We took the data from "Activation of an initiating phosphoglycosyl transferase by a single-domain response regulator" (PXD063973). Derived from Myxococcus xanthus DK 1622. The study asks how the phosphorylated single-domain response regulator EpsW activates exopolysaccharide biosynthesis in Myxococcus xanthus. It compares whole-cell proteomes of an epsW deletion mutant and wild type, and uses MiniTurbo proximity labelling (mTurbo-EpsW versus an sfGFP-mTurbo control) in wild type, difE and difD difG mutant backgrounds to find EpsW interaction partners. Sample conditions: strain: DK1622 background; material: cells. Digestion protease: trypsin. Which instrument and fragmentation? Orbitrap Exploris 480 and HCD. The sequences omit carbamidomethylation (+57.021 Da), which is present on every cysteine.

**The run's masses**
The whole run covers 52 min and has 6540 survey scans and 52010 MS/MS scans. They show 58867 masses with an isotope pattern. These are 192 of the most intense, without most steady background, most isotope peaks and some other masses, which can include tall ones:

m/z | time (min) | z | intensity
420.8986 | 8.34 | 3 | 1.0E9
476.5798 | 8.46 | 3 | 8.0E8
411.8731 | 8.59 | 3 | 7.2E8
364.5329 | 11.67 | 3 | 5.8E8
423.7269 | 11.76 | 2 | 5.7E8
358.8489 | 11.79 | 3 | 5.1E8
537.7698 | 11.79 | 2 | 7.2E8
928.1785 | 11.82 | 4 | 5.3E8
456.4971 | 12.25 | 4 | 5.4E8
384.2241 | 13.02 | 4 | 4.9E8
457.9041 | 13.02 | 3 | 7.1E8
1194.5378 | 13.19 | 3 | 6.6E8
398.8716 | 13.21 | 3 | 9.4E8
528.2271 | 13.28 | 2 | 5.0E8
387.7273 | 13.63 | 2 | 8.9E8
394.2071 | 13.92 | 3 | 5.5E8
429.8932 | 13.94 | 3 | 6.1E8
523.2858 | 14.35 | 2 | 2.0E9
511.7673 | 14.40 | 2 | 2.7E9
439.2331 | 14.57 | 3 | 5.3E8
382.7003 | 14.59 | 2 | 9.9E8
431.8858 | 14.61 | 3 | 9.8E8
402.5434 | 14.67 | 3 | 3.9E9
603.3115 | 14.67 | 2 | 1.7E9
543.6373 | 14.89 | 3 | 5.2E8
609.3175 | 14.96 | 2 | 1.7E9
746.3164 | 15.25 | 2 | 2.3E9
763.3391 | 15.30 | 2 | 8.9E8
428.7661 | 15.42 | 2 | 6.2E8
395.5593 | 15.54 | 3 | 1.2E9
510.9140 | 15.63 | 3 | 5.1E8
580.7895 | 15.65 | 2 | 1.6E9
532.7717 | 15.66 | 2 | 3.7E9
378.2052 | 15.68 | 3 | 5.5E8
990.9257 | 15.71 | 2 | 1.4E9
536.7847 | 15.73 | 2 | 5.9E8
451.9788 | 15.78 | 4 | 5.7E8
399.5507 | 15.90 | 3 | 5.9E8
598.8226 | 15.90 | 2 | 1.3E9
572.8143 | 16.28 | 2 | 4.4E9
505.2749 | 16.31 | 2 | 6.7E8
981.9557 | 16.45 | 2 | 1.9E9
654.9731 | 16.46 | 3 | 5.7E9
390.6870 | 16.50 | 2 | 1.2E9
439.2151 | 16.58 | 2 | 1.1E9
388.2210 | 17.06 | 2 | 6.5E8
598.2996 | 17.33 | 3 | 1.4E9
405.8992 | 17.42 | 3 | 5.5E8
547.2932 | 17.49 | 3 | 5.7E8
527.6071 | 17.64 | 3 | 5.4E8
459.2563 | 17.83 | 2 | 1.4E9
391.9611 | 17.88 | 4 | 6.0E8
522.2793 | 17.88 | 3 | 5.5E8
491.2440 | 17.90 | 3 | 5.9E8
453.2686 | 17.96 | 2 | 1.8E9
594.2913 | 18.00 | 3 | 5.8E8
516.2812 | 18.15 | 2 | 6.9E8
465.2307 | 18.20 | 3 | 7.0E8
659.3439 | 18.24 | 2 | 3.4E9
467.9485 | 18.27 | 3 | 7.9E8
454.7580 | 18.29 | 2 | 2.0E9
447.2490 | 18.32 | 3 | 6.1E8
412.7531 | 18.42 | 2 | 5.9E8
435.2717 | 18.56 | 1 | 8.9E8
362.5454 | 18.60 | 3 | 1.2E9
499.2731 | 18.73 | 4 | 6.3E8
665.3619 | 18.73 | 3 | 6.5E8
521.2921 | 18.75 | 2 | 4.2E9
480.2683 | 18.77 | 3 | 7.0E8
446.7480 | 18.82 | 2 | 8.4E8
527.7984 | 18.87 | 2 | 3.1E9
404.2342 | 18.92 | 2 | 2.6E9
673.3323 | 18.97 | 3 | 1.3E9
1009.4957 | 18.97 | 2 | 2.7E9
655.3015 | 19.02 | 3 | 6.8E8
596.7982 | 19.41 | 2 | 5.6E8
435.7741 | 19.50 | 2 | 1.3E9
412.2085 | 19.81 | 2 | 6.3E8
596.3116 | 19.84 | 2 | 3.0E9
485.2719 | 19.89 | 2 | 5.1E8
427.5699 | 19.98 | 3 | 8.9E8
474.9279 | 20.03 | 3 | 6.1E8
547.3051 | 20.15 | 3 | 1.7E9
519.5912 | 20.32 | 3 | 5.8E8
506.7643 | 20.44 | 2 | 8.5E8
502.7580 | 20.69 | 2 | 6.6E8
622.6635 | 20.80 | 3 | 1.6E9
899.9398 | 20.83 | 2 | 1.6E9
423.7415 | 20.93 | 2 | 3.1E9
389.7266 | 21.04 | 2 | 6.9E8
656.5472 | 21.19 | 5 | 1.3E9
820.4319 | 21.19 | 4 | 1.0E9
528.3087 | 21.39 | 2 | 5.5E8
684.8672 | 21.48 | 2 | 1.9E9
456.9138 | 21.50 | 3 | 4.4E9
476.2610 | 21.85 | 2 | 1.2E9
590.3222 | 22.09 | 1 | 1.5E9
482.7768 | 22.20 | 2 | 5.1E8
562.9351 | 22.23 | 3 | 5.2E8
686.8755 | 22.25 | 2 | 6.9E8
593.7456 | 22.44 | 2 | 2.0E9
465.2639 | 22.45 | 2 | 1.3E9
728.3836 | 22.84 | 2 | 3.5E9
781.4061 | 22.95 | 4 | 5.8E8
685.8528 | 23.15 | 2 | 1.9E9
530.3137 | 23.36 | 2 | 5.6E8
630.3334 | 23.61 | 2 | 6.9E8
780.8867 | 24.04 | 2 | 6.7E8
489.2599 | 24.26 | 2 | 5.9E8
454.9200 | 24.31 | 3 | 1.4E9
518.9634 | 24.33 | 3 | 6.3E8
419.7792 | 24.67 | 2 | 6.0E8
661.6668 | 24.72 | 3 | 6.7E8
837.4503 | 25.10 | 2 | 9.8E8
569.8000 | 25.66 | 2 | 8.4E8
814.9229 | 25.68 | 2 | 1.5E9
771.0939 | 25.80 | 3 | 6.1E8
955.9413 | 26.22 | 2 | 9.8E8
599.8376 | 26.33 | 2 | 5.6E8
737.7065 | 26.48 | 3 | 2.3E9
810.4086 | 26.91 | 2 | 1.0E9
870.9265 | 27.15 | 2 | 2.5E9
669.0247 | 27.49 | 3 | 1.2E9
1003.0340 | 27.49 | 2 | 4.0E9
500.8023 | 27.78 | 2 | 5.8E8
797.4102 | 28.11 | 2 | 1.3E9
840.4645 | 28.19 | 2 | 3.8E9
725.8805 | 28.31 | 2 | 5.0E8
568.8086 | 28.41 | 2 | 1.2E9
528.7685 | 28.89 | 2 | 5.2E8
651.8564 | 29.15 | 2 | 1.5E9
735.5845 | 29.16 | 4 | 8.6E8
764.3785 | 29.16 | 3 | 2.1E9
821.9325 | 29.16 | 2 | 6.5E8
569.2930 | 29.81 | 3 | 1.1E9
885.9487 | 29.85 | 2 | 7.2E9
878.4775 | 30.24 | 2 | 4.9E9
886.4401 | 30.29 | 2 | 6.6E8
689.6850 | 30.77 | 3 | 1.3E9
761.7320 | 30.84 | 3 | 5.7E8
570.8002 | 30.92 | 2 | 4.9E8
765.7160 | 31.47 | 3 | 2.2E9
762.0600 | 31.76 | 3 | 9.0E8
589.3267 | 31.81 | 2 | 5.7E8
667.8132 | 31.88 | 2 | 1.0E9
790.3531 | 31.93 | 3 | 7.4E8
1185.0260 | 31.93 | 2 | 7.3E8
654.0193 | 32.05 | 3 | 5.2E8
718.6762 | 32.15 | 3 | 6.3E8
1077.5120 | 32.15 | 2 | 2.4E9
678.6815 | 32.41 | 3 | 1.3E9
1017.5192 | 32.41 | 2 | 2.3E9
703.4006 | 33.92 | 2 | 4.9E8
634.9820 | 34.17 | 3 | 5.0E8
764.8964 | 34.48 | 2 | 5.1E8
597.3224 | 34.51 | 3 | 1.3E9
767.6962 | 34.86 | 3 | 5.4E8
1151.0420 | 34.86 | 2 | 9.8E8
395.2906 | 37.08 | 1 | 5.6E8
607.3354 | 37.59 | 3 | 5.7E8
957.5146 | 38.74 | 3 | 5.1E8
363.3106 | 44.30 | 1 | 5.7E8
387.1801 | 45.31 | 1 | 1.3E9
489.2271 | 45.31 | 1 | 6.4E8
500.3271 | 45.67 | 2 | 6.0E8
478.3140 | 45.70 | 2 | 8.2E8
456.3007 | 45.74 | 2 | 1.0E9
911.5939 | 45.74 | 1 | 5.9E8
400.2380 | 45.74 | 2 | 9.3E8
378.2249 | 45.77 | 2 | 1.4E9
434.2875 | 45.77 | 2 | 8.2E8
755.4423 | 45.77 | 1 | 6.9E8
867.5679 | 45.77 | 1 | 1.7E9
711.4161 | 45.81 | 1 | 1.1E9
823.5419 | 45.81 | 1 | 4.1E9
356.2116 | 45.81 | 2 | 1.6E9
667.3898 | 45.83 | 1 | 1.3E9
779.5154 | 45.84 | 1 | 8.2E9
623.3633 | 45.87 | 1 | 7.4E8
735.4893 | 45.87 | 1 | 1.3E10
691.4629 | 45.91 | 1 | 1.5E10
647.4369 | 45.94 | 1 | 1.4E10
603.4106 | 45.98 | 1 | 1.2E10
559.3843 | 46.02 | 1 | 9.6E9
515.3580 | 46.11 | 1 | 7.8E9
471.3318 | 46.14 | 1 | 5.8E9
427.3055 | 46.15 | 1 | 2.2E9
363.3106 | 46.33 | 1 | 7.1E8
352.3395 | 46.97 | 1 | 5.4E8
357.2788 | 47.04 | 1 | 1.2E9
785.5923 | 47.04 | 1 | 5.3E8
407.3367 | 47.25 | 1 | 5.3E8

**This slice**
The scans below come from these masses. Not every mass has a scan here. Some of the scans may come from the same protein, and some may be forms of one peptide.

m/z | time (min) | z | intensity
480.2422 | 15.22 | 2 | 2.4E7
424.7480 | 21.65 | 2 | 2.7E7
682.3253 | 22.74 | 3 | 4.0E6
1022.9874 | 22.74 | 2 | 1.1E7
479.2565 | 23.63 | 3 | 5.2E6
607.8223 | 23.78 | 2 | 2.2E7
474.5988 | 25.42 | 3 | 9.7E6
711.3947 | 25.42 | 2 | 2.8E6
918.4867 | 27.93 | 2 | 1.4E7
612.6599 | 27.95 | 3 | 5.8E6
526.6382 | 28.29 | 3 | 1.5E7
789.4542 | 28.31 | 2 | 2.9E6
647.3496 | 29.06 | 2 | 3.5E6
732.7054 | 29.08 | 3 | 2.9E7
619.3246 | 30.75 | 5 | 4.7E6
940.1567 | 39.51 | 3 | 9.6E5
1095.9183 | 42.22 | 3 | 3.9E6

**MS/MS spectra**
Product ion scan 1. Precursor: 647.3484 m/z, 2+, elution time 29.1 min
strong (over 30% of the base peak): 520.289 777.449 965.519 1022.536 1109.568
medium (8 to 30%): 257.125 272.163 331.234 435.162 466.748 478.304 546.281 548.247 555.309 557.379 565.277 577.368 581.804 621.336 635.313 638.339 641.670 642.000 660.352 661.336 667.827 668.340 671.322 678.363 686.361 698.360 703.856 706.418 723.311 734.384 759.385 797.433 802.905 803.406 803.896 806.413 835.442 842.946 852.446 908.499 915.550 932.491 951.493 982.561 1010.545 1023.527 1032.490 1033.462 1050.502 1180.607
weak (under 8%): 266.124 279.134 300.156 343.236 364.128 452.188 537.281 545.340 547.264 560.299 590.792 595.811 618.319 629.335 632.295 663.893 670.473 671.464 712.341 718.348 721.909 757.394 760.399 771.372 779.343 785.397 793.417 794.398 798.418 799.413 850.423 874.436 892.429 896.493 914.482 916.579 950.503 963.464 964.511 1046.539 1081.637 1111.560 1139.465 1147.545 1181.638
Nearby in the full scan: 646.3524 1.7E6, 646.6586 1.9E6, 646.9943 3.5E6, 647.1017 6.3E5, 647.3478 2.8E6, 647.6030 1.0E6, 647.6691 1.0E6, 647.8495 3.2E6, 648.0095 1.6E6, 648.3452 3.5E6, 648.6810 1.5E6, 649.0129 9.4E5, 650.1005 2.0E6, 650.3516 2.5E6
Peptide: LASGGMAEVFLAK, 0.99
Fragment ions:
b3	272.163
int. AEV	300.156
y3	331.234
y4	478.304
y11-H2O^2	546.281
y5	577.368
y12-H2O^2	581.804
parent-H2O^2	638.339
y6	706.418
y7	777.449
y8	908.499
b10	963.464
y9	965.519
y10	1022.536
y11	1109.568
y12	1180.607

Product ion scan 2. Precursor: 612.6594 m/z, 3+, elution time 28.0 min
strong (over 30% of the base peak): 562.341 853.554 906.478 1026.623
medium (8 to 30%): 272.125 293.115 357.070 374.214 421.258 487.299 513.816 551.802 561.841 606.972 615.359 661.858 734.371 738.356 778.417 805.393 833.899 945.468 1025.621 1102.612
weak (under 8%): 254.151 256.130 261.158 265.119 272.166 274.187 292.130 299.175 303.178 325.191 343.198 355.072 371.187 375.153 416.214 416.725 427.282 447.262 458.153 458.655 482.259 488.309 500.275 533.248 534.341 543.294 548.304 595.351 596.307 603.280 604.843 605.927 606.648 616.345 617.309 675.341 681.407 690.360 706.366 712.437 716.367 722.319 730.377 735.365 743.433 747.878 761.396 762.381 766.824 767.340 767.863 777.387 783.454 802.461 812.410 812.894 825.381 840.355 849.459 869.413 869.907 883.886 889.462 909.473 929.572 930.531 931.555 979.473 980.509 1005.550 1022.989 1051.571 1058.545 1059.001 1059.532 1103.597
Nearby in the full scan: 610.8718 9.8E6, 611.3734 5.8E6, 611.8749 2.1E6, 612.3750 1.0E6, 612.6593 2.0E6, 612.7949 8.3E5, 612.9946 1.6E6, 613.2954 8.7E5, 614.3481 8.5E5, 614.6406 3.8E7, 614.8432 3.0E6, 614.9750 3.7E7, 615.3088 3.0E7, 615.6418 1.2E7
Peptide: FVLSTGEPVGAYQIAQR, 0.99
Fragment ions:
int. PVG	254.151
int. GAY	292.130
y2	303.178
y3	374.214
int. STGE	375.153
y7-NH3^2	416.725
b4	447.262
y4	487.299
y10-NH3^2	543.294
b5	548.304
y10^2	551.802
parent-H2O^3	606.648
y5	615.359
b7-H2O	716.367
b7	734.371
y6-NH3	761.396
y6	778.417
y7	849.459
y8-NH3	889.462
y8	906.478
y9	1005.550
b11	1058.545
y10	1102.612

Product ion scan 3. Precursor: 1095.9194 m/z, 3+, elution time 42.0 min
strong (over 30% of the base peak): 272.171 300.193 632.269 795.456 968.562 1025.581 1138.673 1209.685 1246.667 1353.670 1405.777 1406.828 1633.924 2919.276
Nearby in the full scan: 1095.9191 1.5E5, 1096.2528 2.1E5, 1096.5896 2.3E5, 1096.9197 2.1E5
Peptide: SLVAPVEVPADSTSPTTPMPVAIGGVVQALEPR, 0.90
Fragment ions:
y2	272.171
b3	300.193
b8	795.456
y9	968.562
y10	1025.581
y11	1138.673
y12	1209.685
b14	1353.670
y16	1633.924

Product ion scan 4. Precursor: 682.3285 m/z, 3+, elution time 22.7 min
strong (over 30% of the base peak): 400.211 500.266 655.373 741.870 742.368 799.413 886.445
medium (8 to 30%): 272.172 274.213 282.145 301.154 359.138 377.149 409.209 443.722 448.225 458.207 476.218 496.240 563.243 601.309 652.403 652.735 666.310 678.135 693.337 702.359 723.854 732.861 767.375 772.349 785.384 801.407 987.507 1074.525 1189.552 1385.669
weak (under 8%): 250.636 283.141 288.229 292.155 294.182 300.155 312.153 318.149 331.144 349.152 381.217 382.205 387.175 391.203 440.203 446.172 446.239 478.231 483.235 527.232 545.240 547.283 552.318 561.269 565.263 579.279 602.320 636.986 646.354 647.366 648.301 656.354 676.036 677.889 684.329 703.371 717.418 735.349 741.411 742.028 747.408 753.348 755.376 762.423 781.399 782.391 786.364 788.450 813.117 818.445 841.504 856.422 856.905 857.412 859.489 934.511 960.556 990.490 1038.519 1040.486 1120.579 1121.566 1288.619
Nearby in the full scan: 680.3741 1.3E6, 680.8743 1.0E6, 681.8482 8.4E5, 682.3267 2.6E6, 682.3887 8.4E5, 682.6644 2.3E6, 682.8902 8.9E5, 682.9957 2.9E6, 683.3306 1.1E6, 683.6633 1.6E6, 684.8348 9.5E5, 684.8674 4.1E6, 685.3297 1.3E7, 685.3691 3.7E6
Peptide: SASMVSPPVDSTSPTTPMPR, 0.99
Fragment ions:
y4^2	250.636
y2	272.172
int. SPP	282.145
y5-H2O^2	292.155
int. PPV	294.182
int. PTT	300.155
int. PVD	312.153
int. SMV	318.149
a4	349.152
b4-H2O	359.138
b4	377.149
y7-H2O^2	391.203
y7^2	400.211
int. PPVD	409.209
y8^2	443.722
a5	448.225
b5-H2O	458.207
b5	476.218
y4-NH3	483.235
int. PPVDS	496.240
y4	500.266
b6-H2O	545.240
b6	563.243
y5	601.309
y13-H2O^2	684.329
y13^2	693.337
y6	702.359
y14-H2O^2	732.861
y14^2	741.870
y14^2 M+1	742.368
y7-H2O	781.399
y7-NH3	782.391
y15^2	785.384
y7	799.413
b9	856.422
y8	886.445
y10	1074.525
y11	1189.552
y12	1288.619
y13	1385.669

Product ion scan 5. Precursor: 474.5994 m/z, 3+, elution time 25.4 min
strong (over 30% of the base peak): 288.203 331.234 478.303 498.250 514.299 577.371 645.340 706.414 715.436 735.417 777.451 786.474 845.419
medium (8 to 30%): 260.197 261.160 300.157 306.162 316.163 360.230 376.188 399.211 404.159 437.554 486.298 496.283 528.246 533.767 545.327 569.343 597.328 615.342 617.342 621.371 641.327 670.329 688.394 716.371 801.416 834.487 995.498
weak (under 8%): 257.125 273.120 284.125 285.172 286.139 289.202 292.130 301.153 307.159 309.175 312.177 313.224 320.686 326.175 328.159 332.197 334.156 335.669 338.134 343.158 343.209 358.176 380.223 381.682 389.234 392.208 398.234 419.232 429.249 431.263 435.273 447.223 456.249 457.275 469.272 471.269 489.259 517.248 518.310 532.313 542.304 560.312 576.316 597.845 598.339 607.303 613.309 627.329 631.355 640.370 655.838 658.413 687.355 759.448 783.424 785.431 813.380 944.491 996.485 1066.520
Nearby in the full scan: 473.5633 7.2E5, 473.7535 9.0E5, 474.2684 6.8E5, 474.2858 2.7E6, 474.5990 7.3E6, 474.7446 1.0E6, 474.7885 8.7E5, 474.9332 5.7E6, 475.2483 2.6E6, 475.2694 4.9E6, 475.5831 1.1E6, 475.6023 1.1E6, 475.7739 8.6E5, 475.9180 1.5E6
Against scan 1, the neutral mass is about 128.09 Da heavier. The peaks in common include that scan's y3, y4, y5, y6 and y7.
Peptide: KLASGGMAEVFLAK, 0.98
Fragment ions:
int. FL	261.160
int. ASGG	273.120
int. AEV	300.157
b3	313.224
y3	331.234
int. FLA	332.197
int. EVF-H2O	358.176
int. VFL	360.230
int. EVF	376.188
y7-H2O^2	380.223
int. VFLA	431.263
int. AEVF	447.223
b5	457.275
y4	478.303
b6-H2O	496.283
b6	514.299
y5	577.371
a7	617.342
b7-H2O	627.329
b7	645.340
y6	706.414
b8	716.371
y7-H2O	759.448
y7	777.451
b9	845.419
b10	944.491
Probable second peptide in the scan: IPFAPDIGDVSHR (3+), giving y2 312.177, y3 399.211, b4 429.249, y5 613.309, b6 641.327, y6 670.329, y9 995.498

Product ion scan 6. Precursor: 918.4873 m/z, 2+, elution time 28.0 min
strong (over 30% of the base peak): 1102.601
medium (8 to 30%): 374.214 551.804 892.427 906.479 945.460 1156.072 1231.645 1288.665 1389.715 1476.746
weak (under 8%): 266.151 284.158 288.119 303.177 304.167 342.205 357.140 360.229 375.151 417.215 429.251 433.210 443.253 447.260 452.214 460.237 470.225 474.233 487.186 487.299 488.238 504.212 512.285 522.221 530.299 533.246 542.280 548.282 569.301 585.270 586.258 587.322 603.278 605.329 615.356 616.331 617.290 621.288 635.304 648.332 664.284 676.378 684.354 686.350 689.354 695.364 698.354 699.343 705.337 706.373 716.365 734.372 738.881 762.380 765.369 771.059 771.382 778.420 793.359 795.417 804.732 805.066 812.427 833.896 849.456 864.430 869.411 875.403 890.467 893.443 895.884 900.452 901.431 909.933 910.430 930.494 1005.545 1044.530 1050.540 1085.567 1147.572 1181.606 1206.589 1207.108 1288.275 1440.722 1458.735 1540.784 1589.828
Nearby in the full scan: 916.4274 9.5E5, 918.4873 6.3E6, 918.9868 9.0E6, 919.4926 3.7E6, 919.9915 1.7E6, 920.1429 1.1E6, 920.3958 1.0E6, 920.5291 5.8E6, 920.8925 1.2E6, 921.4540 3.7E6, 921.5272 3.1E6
Same neutral mass as scan 2, in a different charge state and at about the same time. Shared peaks include scan 2's y4, y5, y6, y7, y8, y9, y10 and y10^2.
Peptide: FVLSTGEPVGAYQIAQR, 0.99
Fragment ions:
int. TGE	288.119
y2	303.177
b3	360.229
y3	374.214
int. STGE	375.151
b4-H2O	429.251
b4	447.260
y4	487.299
b5-H2O	530.299
y10^2	551.804
b6-H2O	587.322
b6	605.329
y5	615.356
y11^2	616.331
y13-H2O^2	686.350
y13^2	695.364
a7	706.373
b7-H2O	716.365
b7	734.372
y14^2	738.881
y6	778.420
y15^2	795.417
y7	849.456
y8	906.479
b9	930.494
y9	1005.545
y10-NH3	1085.567
y10	1102.601
y11	1231.645
y12	1288.665
y13	1389.715
y14-H2O	1458.735
y14	1476.746
y15	1589.828

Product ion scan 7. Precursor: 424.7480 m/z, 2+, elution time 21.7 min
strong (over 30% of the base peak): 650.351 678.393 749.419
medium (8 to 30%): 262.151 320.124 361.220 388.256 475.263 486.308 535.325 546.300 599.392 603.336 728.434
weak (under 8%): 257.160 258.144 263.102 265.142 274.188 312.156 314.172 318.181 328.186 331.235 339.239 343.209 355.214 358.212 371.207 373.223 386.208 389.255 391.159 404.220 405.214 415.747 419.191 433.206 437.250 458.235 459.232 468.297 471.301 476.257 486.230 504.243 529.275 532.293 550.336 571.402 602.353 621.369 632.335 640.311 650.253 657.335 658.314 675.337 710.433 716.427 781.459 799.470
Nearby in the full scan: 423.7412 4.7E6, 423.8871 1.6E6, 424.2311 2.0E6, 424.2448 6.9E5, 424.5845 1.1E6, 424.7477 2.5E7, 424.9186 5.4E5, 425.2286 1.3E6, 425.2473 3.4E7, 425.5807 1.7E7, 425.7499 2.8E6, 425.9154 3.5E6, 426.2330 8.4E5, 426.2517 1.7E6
Peptide: VVDFGIAK, 0.99
Fragment ions:
b3	314.172
int. FGI	318.181
int. DFG	320.124
y3	331.235
y4	388.256
parent-H2O^2	415.747
int. VDFG	419.191
int. DFGI	433.206
y5	535.325
y6	650.351
y7	749.419
Probable second peptide in the scan: KPFLLEANVSR (3+), giving y2 262.151, y3 361.220, b3 373.223, y4 475.263, b4 486.308, y5 546.300, b5 599.392, b6 728.434, b7 799.470

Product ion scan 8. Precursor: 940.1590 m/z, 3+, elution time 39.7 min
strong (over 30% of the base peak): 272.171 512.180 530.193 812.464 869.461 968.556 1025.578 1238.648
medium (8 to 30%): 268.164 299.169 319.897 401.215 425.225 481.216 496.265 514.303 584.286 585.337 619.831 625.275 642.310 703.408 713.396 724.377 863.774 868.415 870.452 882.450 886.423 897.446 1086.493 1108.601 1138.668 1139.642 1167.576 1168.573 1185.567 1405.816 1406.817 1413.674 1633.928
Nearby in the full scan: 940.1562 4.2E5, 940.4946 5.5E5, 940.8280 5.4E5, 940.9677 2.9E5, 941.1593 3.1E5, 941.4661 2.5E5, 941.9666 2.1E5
Against scan 3, the neutral mass is about 467.28 Da lighter. Shared peaks include scan 3's y2, y9, y10, y11 and y16.
Peptide: VEVPADSTSPTTPMPVAIGGVVQALEPR, 0.90
Fragment ions:
int. VPA	268.164
y2	272.171
y3	401.215
int. PMPV	425.225
y4	514.303
y5	585.337
y14^2	703.408
y6	713.396
y7	812.464
b9-H2O	868.415
b9	886.423
y9	968.556
y10	1025.578
y11	1138.668
b12	1185.567
y14	1405.816
y14 M+1	1406.817
b14	1413.674
y16	1633.928

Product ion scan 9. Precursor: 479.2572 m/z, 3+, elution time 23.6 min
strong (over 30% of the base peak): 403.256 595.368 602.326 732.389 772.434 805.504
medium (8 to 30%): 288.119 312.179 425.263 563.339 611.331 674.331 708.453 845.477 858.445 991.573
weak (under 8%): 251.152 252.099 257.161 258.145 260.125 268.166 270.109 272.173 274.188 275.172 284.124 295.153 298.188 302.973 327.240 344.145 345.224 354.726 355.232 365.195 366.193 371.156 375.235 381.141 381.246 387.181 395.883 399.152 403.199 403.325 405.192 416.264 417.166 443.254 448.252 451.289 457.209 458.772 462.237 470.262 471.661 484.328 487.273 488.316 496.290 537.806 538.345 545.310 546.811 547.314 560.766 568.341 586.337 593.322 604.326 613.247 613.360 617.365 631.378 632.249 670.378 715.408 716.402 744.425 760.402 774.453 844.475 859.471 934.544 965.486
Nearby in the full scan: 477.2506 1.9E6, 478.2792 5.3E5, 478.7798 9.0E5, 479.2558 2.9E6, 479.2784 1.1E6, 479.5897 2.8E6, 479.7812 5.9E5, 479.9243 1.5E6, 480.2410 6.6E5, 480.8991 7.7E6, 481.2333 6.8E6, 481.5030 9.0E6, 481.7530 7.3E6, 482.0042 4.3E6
Peptide: DVETGEPLGLIHR, 0.99
Fragment ions:
int. IH	251.152
int. PLG	268.166
int. ETG-H2O	270.109
int. GEP	284.124
int. ETG	288.119
y2-NH3	295.153
y5^2	298.188
y2	312.179
b3	344.145
y6^2	354.726
y7^2	403.256
y3	425.263
y8-H2O^2	458.772
y9^2	496.290
y10-H2O^2	537.806
y4	538.345
y10^2	546.811
y10^2 M+1	547.314
y5	595.368
y11-H2O^2	602.326
y11^2	611.331
b6-H2O	613.247
y6	708.453
y7	805.504
y8	934.544
y9	991.573
Probable second peptide in the scan: LLDELVTR (2+), giving y3 375.235, y4 488.316, y5 617.365, y6 732.389, y7 845.477

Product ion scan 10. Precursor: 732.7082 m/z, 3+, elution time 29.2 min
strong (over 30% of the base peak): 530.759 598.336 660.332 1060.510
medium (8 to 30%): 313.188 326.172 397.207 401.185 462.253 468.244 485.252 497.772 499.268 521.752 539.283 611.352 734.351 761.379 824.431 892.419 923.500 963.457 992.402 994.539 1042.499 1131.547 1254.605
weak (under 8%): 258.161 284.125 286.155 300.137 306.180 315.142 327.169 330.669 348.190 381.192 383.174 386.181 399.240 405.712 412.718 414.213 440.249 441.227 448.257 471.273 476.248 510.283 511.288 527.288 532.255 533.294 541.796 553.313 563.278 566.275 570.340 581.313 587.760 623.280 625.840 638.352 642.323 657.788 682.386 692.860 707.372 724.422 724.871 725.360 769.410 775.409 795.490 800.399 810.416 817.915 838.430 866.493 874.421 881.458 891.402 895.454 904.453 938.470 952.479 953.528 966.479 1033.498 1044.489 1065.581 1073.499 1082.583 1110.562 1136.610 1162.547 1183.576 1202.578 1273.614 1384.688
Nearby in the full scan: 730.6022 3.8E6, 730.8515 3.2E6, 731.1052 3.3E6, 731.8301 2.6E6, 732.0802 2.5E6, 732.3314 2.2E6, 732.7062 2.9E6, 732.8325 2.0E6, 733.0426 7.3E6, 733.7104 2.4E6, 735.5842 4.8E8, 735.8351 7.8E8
Peptide: IAQWVPEVAAAPAMTPSQGGSK, 0.99
Fragment ions:
int. WV-CO	258.161
int. WV	286.155
int. PAM	300.137
b3	313.188
int. VPE	326.172
y7^2	330.669
y4	348.190
y8^2	381.192
int. AQW	386.181
int. PEVA	397.207
int. PAMT	401.185
int. QWV	414.213
int. PEVAA	468.244
a4	471.273
y5	476.248
int. AQWV	485.252
b4	499.268
y11-H2O^2	521.752
y11^2	530.759
int. PEVAAA	539.283
y6	563.278
y12^2	566.275
a5	570.340
b5-NH3	581.313
b5	598.336
y7-H2O	642.323
y7	660.332
y8	761.379
b7	824.431
y9	892.419
b8	923.500
y10	963.457
b9	994.539
y21-NH3^2	1033.498
y11-H2O	1042.499
y11	1060.510
b10	1065.581
y12	1131.547
b11	1136.610
y13	1202.578
y14	1273.614

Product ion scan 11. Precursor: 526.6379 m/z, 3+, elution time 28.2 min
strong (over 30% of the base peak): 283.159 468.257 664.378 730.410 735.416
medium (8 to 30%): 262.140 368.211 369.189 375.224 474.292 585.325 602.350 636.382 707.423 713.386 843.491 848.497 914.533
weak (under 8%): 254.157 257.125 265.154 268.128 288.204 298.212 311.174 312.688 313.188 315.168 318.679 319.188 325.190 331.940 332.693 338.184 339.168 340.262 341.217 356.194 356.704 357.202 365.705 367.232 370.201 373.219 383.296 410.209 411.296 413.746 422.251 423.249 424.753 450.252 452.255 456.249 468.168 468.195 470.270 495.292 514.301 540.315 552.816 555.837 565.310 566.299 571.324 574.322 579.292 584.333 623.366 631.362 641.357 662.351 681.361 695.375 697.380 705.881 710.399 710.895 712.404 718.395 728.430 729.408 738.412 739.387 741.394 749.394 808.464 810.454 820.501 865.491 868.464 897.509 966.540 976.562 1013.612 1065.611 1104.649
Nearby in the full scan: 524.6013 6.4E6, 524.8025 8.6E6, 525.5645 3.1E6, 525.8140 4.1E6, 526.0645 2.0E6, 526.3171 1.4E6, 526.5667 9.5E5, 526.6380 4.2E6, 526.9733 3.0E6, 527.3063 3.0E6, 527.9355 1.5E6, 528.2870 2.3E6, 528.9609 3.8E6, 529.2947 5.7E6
Peptide: RPDVPVALQQVLDK, 0.99
Fragment ions:
int. QQ	257.125
y2	262.140
b5^2	283.159
int. ALQ	313.188
b6^2	332.693
int. QVL	341.217
int. QQV	356.194
y6-H2O^2	356.704
y6^2	365.705
int. VPVA	367.232
b7^2	368.211
b3	369.189
y3	375.224
y7^2	422.251
b8^2	424.753
b4-H2O	450.252
int. QVLD	456.249
b4	468.257
y4	474.292
b10^2	552.816
y10^2	555.837
b5	565.310
y5-NH3	585.325
y5	602.350
a6	636.382
b6	664.378
a7	707.423
y6-H2O	712.404
y6-NH3	713.386
b7-NH3	718.395
y6	730.410
b7	735.416
a8	820.501
y7	843.491
b8	848.497
y8-NH3	897.509
y8	914.533
b9	976.562

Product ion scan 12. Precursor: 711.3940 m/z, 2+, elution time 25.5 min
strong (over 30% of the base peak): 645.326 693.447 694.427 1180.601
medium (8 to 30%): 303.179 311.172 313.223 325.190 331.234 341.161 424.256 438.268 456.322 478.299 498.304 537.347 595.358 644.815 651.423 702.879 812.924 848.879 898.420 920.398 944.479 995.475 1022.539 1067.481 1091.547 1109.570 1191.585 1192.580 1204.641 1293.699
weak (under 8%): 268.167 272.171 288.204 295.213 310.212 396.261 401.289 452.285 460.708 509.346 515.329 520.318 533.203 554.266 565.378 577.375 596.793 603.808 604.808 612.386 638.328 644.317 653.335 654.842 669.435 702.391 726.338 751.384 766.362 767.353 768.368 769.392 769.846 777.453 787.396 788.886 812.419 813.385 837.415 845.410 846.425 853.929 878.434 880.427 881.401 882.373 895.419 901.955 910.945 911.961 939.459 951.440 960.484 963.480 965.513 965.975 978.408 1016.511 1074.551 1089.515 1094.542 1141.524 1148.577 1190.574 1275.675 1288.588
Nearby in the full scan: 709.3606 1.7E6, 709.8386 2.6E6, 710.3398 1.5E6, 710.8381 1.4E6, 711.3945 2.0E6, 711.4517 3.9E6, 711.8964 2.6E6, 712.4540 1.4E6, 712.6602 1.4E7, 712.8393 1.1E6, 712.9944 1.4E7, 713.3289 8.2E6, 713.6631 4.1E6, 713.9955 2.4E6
Same neutral mass as scan 5, at another charge and at about the same time. Recurring here: scan 5's b3, b9, b10, y3, y4, y5 and y7.
Peptide: KLASGGMAEVFLAK, 0.99
Fragment ions:
b3-H2O	295.213
b3	313.223
y3	331.234
y4	478.299
y5	577.375
parent-H2O^2	702.391
parent-NH3^2	702.879
y7	777.453
b9	845.410
b10	944.479
y9	965.513
y10	1022.539
b11	1091.547
y11	1109.570
y12	1180.601
b12	1204.641
b13	1275.675
y13	1293.699

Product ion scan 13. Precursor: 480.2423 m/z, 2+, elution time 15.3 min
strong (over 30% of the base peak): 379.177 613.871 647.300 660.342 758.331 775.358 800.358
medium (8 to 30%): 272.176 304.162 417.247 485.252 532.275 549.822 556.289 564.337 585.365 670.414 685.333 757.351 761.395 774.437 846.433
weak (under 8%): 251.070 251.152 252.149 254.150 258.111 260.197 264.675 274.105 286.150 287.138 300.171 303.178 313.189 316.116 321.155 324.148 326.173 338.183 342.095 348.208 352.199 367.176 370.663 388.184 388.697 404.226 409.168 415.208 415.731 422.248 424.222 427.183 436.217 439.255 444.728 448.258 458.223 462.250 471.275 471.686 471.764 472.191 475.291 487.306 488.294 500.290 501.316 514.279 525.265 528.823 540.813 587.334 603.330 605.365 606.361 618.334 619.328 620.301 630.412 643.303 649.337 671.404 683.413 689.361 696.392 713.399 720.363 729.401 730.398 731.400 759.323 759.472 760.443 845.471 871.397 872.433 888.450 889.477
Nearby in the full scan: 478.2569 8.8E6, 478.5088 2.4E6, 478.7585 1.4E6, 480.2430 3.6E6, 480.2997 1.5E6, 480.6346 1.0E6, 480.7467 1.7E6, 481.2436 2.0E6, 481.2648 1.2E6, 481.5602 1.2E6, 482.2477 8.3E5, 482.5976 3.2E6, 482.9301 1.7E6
Peptide: ALQDDLER, 0.99
Fragment ions:
y2-H2O	286.150
y2-NH3	287.138
y2	304.162
b3	313.189
y6-H2O^2	379.177
y6^2	388.184
y3	417.247
y7-NH3^2	436.217
y7^2	444.728
y4	532.275
y5	647.300
y6-H2O	757.351
y6-NH3	758.331
y6	775.358
y7	888.450

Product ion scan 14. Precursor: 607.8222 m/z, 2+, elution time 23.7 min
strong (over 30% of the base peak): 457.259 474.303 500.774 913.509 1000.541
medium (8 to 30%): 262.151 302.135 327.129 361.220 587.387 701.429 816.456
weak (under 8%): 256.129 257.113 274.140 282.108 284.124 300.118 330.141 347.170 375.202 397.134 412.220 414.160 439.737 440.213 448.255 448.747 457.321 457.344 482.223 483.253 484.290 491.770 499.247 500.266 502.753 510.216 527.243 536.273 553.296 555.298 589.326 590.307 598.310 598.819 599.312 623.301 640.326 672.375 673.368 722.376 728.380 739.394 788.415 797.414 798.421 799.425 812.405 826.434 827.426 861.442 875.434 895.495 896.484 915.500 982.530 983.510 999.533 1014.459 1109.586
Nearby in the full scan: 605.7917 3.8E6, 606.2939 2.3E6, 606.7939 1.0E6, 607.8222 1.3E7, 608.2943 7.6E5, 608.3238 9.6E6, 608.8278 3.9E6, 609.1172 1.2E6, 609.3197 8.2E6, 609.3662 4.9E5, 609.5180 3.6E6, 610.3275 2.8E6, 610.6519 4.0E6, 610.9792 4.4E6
Peptide: DVSPDNILVSR, 0.99
Fragment ions:
y2	262.151
a3	274.140
int. SPD-H2O	282.108
b3-H2O	284.124
int. SPD	300.118
b3	302.135
int. PDN	327.129
y3	361.220
int. SPDN	414.160
int. PDNI	440.213
y8-H2O^2	448.255
y8-NH3^2	448.747
y8^2	457.259
y4	474.303
y9-H2O^2	491.770
y9^2	500.774
int. PDNIL	553.296
y5	587.387
parent-H2O^2	598.819
parent-NH3^2	599.312
y6	701.429
y7-NH3	799.425
y7	816.456
y8-H2O	895.495
y8-NH3	896.484
y8	913.509
y9-H2O	982.530
y9-NH3	983.510
y9	1000.541

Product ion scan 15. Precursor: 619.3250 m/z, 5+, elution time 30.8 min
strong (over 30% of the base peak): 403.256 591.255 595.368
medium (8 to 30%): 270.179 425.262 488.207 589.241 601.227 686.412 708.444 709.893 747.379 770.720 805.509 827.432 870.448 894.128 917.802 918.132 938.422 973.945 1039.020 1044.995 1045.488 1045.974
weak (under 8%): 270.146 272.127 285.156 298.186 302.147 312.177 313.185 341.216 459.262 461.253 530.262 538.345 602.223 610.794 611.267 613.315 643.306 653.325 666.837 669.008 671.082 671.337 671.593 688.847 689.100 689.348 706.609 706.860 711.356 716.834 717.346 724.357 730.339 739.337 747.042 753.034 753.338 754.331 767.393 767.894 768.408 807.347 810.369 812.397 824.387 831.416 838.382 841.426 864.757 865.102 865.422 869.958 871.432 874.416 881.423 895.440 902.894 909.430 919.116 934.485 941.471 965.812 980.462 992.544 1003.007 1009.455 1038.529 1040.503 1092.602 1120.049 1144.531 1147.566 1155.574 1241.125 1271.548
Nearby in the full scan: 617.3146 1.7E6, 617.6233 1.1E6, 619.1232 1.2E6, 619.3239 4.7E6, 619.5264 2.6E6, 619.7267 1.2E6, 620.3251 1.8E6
Peptide: VVAAAAEGLAYAHEFRDVETGEPLGLIHR as its M+1 isotope, 0.99
Fragment ions:
b3	270.179
int. AAAA	285.156
y5^2	298.186
y2	312.177
int. VAAA	313.185
b4	341.216
y7^2	403.256
y3	425.262
y8-NH3^2	459.262
y4	538.345
y5	595.368
y17^3	669.008
y6	708.444
y19^3	747.042
y19^3 M+1	747.379
y20^3	770.720
y7	805.509
y22^3	827.432
y15^2	869.958
y23^3	870.448
y24^3	894.128
y25^3	917.802
y25^3 M+1	918.132
y16^2	934.485
y26^3	941.471
y17^2	1003.007
y18^2	1038.529
y10	1092.602
y19^2	1120.049
y20^2	1155.574

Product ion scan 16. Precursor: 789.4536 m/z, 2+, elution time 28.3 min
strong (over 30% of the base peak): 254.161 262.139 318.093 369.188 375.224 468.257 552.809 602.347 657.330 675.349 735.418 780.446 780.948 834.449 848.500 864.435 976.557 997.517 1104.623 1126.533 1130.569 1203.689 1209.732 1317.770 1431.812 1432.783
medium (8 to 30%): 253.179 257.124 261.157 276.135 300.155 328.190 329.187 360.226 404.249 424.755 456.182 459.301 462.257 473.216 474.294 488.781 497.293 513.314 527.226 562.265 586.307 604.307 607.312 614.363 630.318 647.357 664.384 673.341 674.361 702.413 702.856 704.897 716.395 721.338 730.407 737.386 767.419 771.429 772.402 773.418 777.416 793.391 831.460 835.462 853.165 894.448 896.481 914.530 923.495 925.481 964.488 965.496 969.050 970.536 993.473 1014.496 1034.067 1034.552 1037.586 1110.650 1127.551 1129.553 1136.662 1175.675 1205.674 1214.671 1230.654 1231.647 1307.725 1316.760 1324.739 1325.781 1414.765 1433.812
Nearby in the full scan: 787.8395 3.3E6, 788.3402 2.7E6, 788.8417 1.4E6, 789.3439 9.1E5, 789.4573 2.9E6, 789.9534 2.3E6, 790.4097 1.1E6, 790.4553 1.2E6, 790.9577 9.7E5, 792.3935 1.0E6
The same neutral mass as scan 11, in a different charge state and at about the same time. The peaks in common include that scan's b9, b10^2, y2, y3, y4, y5, y6 and y8.
Peptide: RPDVPVALQQVLDK, 0.99
Fragment ions:
b2	254.161
int. QQ	257.124
y2	262.139
b3	369.188
y3	375.224
b8^2	424.755
b4	468.257
y4	474.294
b9^2	488.781
b10^2	552.809
y5	602.347
b6-NH3	647.357
b6	664.384
b13^2	716.395
y6	730.407
b7	735.418
parent-H2O^2	780.446
parent-NH3^2	780.948
b8-NH3	831.460
b8	848.500
y8	914.530
b9	976.557
b10	1104.623
y10	1110.650
b11	1203.689
y11	1209.732
y12-NH3	1307.725
b12	1316.760
b12 M+1	1317.770
y12	1324.739
b13-NH3	1414.765
b13	1431.812

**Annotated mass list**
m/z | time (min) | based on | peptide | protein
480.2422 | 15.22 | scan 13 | ALQDDLER | pkn6
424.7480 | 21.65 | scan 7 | VVDFGIAK | pkn6
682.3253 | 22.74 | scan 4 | SASMVSPPVDSTSPTTPMPR | pkn6
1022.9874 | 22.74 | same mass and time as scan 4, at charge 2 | SASMVSPPVDSTSPTTPMPR | pkn6
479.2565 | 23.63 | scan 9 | DVETGEPLGLIHR | pkn6
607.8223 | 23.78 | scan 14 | DVSPDNILVSR | pkn6
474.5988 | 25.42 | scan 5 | KLASGGMAEVFLAK | pkn6
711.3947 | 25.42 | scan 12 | KLASGGMAEVFLAK | pkn6
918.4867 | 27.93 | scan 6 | FVLSTGEPVGAYQIAQR | pkn6
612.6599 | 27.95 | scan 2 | FVLSTGEPVGAYQIAQR | pkn6
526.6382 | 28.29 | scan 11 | RPDVPVALQQVLDK | pkn6
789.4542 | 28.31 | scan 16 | RPDVPVALQQVLDK | pkn6
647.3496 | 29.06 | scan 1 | LASGGMAEVFLAK | pkn6
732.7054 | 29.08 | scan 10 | IAQWVPEVAAAPAMTPSQGGSK | pkn6
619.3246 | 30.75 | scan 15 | VVAAAAEGLAYAHEFRDVETGEPLGLIHR as its M+1 isotope | pkn6
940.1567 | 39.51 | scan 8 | VEVPADSTSPTTPMPVAIGGVVQALEPR | pkn6
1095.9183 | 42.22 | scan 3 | SLVAPVEVPADSTSPTTPMPVAIGGVVQALEPR | pkn6

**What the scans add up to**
- Scans 1, 2, 3, 4, 5, 6, 7, 8, 9, 10, 11, 12, 13, 14, 15 and 16: 13 peptides of Serine/threonine-protein kinase pkn6 (pkn6, P54738). These scans cover residues 11-24, 114-153, 159-166, 243-256, 271-317 and 330-382 of its 710 residues.